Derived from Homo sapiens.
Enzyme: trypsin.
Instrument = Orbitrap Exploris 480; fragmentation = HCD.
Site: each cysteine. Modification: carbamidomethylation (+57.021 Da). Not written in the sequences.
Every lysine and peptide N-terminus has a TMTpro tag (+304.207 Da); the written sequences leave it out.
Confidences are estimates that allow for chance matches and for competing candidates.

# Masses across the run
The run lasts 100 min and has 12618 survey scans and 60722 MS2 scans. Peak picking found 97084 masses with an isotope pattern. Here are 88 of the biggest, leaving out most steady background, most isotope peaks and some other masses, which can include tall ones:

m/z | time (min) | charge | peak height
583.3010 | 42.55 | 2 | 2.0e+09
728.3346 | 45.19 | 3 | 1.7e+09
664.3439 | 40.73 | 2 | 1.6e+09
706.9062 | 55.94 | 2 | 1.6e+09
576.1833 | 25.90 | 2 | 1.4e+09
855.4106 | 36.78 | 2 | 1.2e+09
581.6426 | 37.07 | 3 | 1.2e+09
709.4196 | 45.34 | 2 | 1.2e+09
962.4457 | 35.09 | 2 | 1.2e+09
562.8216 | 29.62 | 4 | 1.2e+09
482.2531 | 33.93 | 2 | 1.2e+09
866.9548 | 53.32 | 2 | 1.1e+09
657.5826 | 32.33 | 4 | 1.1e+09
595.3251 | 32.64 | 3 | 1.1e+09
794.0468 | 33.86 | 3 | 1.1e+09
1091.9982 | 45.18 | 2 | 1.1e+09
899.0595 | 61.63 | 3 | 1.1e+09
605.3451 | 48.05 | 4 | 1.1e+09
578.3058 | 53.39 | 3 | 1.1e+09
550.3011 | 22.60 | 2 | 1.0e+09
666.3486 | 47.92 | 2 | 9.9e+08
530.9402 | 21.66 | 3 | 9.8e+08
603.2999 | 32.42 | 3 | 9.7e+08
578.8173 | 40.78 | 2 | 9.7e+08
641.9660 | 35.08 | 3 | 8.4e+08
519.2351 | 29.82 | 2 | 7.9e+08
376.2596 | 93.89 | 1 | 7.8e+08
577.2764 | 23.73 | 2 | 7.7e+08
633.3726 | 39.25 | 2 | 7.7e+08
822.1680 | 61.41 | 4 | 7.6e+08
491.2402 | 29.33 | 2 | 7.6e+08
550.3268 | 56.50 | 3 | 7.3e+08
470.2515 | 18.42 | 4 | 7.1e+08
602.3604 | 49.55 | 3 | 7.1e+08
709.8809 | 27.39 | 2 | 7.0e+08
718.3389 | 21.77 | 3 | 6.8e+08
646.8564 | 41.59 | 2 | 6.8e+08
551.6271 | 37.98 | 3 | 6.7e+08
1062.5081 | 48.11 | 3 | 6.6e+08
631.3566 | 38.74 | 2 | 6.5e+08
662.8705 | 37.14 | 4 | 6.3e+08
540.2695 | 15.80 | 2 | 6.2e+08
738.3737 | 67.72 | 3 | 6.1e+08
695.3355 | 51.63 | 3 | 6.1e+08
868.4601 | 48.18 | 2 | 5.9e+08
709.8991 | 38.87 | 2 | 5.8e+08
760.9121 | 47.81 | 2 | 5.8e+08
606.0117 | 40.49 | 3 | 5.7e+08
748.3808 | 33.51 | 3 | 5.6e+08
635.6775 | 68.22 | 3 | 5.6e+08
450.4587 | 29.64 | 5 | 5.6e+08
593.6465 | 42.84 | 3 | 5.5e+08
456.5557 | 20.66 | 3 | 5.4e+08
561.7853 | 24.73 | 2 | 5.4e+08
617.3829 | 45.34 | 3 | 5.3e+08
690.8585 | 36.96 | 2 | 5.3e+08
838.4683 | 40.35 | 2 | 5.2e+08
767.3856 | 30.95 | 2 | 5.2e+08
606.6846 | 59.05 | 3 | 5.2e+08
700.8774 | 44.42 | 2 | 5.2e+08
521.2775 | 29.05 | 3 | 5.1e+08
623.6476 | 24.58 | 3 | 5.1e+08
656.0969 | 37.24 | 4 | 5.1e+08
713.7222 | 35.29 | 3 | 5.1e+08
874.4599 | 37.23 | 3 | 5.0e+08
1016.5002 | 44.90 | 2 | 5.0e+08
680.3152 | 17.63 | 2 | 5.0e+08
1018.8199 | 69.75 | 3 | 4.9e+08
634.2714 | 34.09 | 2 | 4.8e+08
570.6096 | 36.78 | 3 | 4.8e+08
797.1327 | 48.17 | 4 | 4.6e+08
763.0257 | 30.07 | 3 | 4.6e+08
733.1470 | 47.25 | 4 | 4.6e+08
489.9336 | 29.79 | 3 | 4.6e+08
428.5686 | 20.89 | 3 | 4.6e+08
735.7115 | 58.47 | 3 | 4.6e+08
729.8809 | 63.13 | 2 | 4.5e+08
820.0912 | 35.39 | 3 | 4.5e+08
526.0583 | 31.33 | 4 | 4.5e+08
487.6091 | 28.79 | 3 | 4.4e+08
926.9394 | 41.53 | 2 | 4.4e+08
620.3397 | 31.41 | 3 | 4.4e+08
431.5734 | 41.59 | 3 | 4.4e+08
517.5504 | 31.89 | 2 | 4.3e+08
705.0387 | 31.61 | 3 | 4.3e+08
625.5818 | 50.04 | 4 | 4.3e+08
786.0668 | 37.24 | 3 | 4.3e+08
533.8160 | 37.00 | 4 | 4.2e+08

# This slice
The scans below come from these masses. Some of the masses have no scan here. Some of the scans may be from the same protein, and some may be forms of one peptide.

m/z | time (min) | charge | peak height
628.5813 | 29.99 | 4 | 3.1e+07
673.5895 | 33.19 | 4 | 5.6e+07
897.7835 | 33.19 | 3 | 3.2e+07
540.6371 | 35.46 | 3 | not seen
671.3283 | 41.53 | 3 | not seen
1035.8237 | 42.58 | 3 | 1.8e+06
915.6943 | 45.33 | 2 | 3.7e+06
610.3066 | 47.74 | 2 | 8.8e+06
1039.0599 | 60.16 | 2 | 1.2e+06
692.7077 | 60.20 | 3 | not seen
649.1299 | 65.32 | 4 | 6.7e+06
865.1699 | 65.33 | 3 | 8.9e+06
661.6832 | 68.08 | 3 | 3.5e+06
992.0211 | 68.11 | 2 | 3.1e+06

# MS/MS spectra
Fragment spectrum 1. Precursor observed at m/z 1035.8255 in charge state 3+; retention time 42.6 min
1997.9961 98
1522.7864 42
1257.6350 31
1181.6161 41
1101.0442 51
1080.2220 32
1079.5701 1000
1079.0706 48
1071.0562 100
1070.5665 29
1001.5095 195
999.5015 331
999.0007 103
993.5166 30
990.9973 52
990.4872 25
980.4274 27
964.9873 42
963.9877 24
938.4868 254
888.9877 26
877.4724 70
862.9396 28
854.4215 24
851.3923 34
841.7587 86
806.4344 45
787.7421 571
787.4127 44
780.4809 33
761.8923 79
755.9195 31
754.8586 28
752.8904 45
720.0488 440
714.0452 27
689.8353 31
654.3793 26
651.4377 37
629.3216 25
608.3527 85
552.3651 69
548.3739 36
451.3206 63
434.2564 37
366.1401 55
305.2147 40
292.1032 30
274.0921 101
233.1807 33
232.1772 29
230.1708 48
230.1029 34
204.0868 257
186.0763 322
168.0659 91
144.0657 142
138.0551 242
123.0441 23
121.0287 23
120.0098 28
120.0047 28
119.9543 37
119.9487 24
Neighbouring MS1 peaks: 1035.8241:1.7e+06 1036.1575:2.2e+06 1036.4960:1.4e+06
Rank 1: EQCEERIEEVT[+947.3230]K [probable]
Peaks accounted for:
Y0^2: 1079.5701
Y1^3: 787.7421
Y0^3: 720.0488
HexNAc-H2O: 186.0763
HexNAc: 204.0868
HexNAc fragment: 138.0551
HexNAc fragment: 144.0657
NeuAc-H2O: 274.0921
HexNAc-2H2O: 168.0659
y2: 552.3651
y1: 451.3206
HexHexNAc: 366.1401
cleaved tag: 305.2147
y3: 651.4377
b1: 434.2564
b4: 851.3923
y4: 780.4809
b8^2: 689.8353
NeuAc: 292.1032
y11^2: 862.9396
b5: 980.4274
y8^2: 654.3793
b11^2: 854.4215

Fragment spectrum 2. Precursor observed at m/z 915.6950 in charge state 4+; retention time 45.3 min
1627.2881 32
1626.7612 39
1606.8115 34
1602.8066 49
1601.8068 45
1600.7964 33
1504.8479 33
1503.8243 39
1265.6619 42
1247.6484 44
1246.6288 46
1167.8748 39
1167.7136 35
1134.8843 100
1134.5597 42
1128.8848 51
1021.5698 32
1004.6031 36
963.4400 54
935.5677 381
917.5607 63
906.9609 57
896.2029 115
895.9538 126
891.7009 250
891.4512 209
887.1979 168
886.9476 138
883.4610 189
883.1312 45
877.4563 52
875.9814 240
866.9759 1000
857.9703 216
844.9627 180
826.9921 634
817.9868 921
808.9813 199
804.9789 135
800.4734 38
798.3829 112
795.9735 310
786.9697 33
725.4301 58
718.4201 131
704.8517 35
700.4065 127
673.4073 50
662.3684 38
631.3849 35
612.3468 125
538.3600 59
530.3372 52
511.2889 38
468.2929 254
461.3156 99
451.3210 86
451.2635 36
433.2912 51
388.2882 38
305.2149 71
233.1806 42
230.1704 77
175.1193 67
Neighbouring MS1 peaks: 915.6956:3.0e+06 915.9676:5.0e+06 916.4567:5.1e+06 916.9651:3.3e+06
Rank 1: KAGPLGGS[+79.9663]SYEEEEEEEEGGGGGERK [unlikely]; alternatively KAGPLGGSS[+79.9663]YEEEEEEEEGGGGGERK [unlikely]
The site of the modification is ambiguous.
Peaks accounted for, assuming the first:
y1: 451.3210
cleaved tag: 305.2149
b5^2: 538.3600
b3^2: 433.2912
b9-98^2: 673.4073
y8^2: 511.2889
y11^2: 704.8517
y8: 1021.5698

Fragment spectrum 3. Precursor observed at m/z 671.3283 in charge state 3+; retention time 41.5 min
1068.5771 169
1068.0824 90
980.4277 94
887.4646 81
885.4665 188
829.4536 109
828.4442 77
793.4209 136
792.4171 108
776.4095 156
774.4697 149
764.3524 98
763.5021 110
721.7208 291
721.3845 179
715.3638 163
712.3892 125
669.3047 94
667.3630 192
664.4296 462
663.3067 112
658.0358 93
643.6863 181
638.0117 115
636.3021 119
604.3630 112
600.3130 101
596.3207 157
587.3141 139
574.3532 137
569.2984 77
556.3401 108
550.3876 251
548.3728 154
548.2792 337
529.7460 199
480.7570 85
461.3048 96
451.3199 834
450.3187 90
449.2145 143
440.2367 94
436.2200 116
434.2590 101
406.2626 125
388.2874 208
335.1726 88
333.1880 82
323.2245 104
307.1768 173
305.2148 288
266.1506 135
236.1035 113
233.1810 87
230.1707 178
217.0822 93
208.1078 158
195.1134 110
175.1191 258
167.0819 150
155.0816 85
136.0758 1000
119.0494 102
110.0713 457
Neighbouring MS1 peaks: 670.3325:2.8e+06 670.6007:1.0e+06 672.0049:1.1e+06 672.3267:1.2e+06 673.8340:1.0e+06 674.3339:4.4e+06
Rank 1: GQSSGAAS[+79.9663]PGLFQAGHR [likely]
Peaks accounted for:
H immonium: 110.0713
cleaved tag: 305.2148
y1: 175.1191
y8: 885.4665
b5: 721.3845
y6: 715.3638
b6: 792.4171
y4: 440.2367
y7: 828.4442

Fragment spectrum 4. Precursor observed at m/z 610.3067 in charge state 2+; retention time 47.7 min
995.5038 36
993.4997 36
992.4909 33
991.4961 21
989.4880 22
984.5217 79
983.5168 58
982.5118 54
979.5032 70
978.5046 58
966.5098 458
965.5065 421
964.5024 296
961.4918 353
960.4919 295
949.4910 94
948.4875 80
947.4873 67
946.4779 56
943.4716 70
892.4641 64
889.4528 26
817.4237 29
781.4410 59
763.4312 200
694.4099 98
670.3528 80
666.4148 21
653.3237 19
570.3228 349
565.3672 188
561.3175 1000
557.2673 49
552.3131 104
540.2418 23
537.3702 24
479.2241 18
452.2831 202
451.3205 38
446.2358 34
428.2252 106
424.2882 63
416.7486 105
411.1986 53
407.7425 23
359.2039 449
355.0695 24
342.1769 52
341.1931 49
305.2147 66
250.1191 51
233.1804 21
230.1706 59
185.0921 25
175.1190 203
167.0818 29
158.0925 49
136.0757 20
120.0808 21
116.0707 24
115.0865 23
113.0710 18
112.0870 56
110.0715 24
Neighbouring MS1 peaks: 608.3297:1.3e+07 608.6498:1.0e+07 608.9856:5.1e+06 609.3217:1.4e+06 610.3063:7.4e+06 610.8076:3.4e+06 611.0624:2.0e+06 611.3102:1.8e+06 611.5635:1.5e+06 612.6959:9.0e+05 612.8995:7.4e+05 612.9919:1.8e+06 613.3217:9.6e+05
Rank 1: FLES[+79.9663]PSR [confident]
Peaks accounted for:
precursor-98^2: 561.3175
y3: 359.2039
y1: 175.1190
b1: 452.2831
b4-98: 763.4312
b2: 565.3672
y4-98: 428.2252
b3: 694.4099
y6-98: 670.3528
cleaved tag: 305.2147
a1: 424.2882
R-17 immonium: 112.0870
y3-17: 342.1769
y5-98: 557.2673
y3-18: 341.1931
y1-17: 158.0925
int PS-18: 167.0818
int PS: 185.0921
a2: 537.3702
F immonium: 120.0808
a3: 666.4148

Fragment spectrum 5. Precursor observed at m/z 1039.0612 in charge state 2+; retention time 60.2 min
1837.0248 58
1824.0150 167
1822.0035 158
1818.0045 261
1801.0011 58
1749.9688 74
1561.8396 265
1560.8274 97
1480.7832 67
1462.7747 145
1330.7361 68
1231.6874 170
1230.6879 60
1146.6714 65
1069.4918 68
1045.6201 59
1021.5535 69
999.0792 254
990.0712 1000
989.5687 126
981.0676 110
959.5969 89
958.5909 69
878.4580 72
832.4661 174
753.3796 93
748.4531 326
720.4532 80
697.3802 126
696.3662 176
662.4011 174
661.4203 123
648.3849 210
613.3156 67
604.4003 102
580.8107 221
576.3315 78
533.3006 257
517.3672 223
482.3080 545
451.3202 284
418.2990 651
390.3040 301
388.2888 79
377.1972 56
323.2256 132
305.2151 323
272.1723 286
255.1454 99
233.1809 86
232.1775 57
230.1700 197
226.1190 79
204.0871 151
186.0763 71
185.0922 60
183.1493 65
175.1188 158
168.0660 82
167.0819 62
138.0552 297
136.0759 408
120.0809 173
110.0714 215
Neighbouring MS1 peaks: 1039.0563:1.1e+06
Rank 1: IVSGSPISTPSPS[+79.9663]PLPR as its M+1 isotope [probable]
Peaks accounted for:
precursor-98^2+i: 990.0712
b1: 418.2990
y4: 482.3080
b5: 748.4531
cleaved tag: 305.2151
a1: 390.3040
y2: 272.1723
y16-98+i: 1561.8396
b2: 517.3672
y6-98: 648.3849
y8-98: 832.4661
y12-98+i: 1231.6874
y1: 175.1188
precursor-98^2: 989.5687
b4: 661.4203
b3: 604.4003
y2-17: 255.1454
y16-98: 1560.8274
b7+i: 959.5969
a5: 720.4532
b7: 958.5909
b9: 1146.6714
y12-98: 1230.6879
b8: 1045.6201

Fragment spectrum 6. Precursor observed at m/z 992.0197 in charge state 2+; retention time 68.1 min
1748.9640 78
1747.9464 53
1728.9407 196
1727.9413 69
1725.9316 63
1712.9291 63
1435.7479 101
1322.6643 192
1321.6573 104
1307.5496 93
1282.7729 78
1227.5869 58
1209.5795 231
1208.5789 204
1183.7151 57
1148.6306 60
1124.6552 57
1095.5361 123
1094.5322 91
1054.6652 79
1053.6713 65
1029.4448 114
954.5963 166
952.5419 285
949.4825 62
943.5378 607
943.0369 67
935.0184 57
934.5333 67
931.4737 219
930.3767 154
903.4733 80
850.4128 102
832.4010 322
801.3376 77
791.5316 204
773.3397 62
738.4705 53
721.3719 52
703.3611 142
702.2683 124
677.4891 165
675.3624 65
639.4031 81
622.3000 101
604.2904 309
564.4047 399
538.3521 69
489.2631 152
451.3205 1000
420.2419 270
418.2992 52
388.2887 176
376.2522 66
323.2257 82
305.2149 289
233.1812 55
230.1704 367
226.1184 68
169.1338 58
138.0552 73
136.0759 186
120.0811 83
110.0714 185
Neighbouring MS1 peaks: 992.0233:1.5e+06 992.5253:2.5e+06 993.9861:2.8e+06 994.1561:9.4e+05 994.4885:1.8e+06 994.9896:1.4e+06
Rank 1: DS[+79.9663]DVEVYNIIK [confident]
Peaks accounted for:
y1: 451.3205
y2: 564.4047
b5-98: 832.4010
b3-98: 604.2904
cleaved tag: 305.2149
b1: 420.2419
b8-98+i: 1209.5795
b6-98: 931.4737
b8-98: 1208.5789
y4: 791.5316
Y immonium: 136.0759
y5: 954.5963
y3: 677.4891
b5: 930.3767
b2-98: 489.2631
b4-98: 703.3611
b3: 702.2683
b7-98+i: 1095.5361
b6: 1029.4448
b9-98: 1321.6573
b7-98: 1094.5322
b4: 801.3376
precursor-98^2: 943.0369
y6: 1053.6713
a4: 773.3397

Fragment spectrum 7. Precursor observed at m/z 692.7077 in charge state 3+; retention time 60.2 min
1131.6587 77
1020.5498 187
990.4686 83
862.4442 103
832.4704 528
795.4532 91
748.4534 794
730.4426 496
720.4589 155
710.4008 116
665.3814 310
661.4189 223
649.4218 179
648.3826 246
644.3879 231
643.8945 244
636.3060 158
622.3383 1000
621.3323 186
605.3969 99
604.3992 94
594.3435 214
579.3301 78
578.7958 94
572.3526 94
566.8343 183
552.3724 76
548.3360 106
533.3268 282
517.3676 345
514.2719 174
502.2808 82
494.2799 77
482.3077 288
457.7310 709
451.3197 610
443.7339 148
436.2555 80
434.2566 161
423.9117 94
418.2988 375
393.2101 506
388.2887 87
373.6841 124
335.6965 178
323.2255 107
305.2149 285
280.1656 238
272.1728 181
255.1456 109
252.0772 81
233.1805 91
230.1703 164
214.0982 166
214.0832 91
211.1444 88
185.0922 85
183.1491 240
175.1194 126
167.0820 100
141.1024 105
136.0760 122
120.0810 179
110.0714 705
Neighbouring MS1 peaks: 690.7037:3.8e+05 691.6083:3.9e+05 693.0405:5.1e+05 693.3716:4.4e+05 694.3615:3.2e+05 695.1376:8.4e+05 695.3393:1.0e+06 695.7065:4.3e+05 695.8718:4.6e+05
Rank 1: IVSGSPISTPSPS[+79.9663]PLPR [probable]; alternatively IVSGSPISTPS[+79.9663]PSPLPR [unlikely]
The site of the modification is ambiguous.
Peaks accounted for, assuming the first:
b5: 748.4534
y8-98: 832.4704
b5-18: 730.4426
b1: 418.2988
b2: 517.3676
y4: 482.3077
cleaved tag: 305.2149
y6-98: 648.3826
b4: 661.4189
y10-98: 1020.5498
y2: 272.1728
a5: 720.4589
y1: 175.1194
y6^2: 373.6841
y2-17: 255.1456
b3: 604.3992

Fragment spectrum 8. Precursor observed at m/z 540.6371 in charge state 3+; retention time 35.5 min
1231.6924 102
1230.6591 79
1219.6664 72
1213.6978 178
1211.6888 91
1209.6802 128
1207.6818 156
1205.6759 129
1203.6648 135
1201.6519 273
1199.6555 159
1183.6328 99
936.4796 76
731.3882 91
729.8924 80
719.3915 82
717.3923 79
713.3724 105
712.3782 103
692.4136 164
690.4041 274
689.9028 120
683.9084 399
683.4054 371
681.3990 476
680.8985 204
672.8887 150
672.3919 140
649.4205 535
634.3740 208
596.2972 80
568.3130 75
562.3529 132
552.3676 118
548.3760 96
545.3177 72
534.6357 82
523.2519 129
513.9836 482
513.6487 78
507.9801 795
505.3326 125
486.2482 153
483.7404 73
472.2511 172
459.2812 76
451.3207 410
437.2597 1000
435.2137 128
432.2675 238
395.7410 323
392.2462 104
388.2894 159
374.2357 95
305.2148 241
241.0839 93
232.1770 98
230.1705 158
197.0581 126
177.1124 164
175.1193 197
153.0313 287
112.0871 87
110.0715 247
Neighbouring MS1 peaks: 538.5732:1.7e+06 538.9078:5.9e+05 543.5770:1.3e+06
Rank 1: SLERT[+79.9663]PTK [confident]
Peaks accounted for:
b5-98^2: 437.2597
precursor-98^3: 507.9801
y3: 649.4205
y1: 451.3207
b4^2: 395.7410
cleaved tag: 305.2148
b3: 634.3740
b5^2: 486.2482
b2: 505.3326
y2: 552.3676
b1: 392.2462
R-17 immonium: 112.0871
precursor-18^3: 534.6357

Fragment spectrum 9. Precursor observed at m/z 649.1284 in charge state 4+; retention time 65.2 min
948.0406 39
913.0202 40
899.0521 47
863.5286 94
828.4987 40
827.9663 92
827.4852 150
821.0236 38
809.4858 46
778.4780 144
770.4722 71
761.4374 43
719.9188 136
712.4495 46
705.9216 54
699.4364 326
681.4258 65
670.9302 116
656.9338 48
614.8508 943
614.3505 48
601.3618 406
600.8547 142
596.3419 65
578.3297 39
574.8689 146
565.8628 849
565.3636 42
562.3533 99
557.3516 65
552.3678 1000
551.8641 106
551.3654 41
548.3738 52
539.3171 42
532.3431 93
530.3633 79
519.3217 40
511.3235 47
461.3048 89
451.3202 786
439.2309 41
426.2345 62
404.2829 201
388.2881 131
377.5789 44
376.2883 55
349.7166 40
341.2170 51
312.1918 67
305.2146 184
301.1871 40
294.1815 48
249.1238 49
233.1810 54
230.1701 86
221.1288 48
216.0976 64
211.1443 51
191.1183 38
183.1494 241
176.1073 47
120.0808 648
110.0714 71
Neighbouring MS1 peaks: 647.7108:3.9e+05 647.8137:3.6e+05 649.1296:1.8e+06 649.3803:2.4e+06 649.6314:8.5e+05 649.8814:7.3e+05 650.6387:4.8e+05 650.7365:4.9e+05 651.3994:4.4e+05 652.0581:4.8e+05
Rank 1: VQS[+79.9663]PKPITGGLGAFTK [confident]
Peaks accounted for:
y2: 552.3678
b5^2: 614.8508
b5-98^2: 565.8628
y1: 451.3202
F immonium: 120.0808
b3-98: 601.3618
y3: 699.4364
int PI-28: 183.1494
b1: 404.2829
cleaved tag: 305.2146
b10-98^2: 778.4780
b7^2: 719.9188
b7-98^2: 670.9302
b12-98^2: 863.5286
b2: 532.3431
int PK: 530.3633
y4: 770.4722
int PIT: 312.1918
y3-18: 681.4258
int TGG: 216.0976
int PITGG: 426.2345
a1: 376.2883
int PI: 211.1443
y3-18^2: 341.2170
int FT: 249.1238
int PIT-18: 294.1815
int FT-28: 221.1288
b13-98^2: 899.0521
y5-18: 809.4858
b8-18^2: 761.4374
int PITGGL: 539.3171
b13^2: 948.0406

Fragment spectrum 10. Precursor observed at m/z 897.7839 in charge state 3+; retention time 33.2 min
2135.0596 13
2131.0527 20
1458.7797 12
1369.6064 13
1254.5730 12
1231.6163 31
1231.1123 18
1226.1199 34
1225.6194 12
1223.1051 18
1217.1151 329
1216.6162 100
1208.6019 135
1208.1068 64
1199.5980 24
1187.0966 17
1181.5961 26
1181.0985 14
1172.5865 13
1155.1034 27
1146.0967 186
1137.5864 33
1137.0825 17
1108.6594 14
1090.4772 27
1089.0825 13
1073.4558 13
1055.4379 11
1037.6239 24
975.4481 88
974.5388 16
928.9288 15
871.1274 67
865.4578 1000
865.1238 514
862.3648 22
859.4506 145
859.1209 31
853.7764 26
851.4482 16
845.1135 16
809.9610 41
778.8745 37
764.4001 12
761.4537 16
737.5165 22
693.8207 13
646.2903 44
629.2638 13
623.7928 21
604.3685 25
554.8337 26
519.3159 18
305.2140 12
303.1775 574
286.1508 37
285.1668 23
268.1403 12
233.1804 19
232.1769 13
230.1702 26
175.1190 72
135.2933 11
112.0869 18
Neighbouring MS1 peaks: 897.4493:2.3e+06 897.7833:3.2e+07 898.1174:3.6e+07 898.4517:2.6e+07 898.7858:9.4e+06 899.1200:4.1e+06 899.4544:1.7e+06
Rank 1: KGNEAVAS[+79.9663]RDLSENNDQR [confident]
Peaks accounted for:
precursor-98^3+i: 865.4578
y2: 303.1775
precursor-98^3: 865.1238
b16-98^2: 1146.0967
y8: 975.4481
y1: 175.1190
y5: 646.2903
b10-98^2: 809.9610
y14-98^2: 778.8745
y2-17: 286.1508
y9: 1090.4772
b5^2: 554.8337
b6^2: 604.3685
b4: 1037.6239
y2-18: 285.1668
b1: 737.5165
y7: 862.3648
y10^2: 623.7928
b4^2: 519.3159
R-17 immonium: 112.0869
b13-98^2: 974.5388
y17-98^2: 928.9288
b5: 1108.6594
y5-17: 629.2638
y9-17: 1073.4558
y12-98^2: 693.8207
cleaved tag: 305.2140

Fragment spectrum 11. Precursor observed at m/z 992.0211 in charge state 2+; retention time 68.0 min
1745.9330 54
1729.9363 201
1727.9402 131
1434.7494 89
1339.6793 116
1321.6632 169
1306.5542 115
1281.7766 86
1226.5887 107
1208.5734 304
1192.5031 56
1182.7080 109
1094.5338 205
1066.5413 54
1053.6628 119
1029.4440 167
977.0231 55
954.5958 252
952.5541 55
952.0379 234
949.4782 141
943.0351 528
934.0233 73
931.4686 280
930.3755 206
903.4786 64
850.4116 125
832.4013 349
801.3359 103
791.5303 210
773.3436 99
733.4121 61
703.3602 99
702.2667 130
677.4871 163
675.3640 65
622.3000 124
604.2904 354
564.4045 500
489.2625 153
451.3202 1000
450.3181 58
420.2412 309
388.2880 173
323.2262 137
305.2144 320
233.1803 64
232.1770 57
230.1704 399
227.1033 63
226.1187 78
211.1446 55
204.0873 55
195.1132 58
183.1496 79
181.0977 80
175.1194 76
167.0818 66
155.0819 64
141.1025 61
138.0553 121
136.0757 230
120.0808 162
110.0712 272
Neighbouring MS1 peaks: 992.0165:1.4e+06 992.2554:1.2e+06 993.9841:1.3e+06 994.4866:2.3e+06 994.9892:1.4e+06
The same precursor as scan 6 and at about the same time. The peaks in common include scan 6's b5, b6, y1, y2, y3, y4, y5 and y6.
Rank 1: DS[+79.9663]DVEVYNIIK [confident]
Peaks accounted for:
y1: 451.3202
precursor-98^2: 943.0351
y2: 564.4045
b3-98: 604.2904
b5-98: 832.4013
cleaved tag: 305.2144
b1: 420.2412
b8-98: 1208.5734
b6-98: 931.4686
y5: 954.5958
Y immonium: 136.0757
y4: 791.5303
b5: 930.3755
b7-98: 1094.5338
b9-98: 1321.6632
b6: 1029.4440
y3: 677.4871
b2-98: 489.2625
b3: 702.2667
y6: 1053.6628
b8: 1306.5542
y7: 1182.7080
b4: 801.3359
b4-98: 703.3602
a4: 773.3436
b10-98: 1434.7494
y8: 1281.7766
y10-98^2: 733.4121
b7: 1192.5031

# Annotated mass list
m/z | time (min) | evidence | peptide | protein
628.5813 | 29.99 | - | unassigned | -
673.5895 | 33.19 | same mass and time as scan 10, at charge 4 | KGNEAVAS[+79.9663]RDLSENNDQR | GOLM1
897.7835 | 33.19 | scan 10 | KGNEAVAS[+79.9663]RDLSENNDQR | GOLM1
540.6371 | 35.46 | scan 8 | SLERT[+79.9663]PTK | YEATS2
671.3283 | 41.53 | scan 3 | GQSSGAAS[+79.9663]PGLFQAGHR (uncertain) | NUMB, if the peptide is right
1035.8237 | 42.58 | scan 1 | EQCEERIEEVT[+947.3230]K | GOLM1
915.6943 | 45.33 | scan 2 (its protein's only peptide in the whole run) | KAGPLGGS[+79.9663]SYEEEEEEEEGGGGGERK (only a guess) | NECTIN1, if the peptide is right (rests on one peptide)
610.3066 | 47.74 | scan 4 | FLES[+79.9663]PSR | YEATS2
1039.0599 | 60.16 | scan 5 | IVSGSPISTPSPS[+79.9663]PLPR as its M+1 isotope | YEATS2
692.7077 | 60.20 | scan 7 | IVSGSPISTPSPS[+79.9663]PLPR (site uncertain) | YEATS2
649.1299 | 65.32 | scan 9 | VQS[+79.9663]PKPITGGLGAFTK | YEATS2
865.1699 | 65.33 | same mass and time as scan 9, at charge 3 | VQS[+79.9663]PKPITGGLGAFTK | YEATS2
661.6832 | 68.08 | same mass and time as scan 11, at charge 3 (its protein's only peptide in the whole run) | DS[+79.9663]DVEVYNIIK | SHMT1 (rests on one peptide)
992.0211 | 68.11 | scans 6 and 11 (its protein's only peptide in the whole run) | DS[+79.9663]DVEVYNIIK | SHMT1 (rests on one peptide)

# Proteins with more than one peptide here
- Scans 1 and 10: 2 peptides of Golgi membrane protein 1 (GOLM1, Q8NBJ4). These scans cover residues 168-197 of its 401 residues.
- Scans 4, 5, 7, 8 and 9: 4 peptides of YEATS domain-containing protein 2 (YEATS2, Q9ULM3). These scans cover residues 115-121, 403-410, 461-477 and 573-588 of its 1422 residues.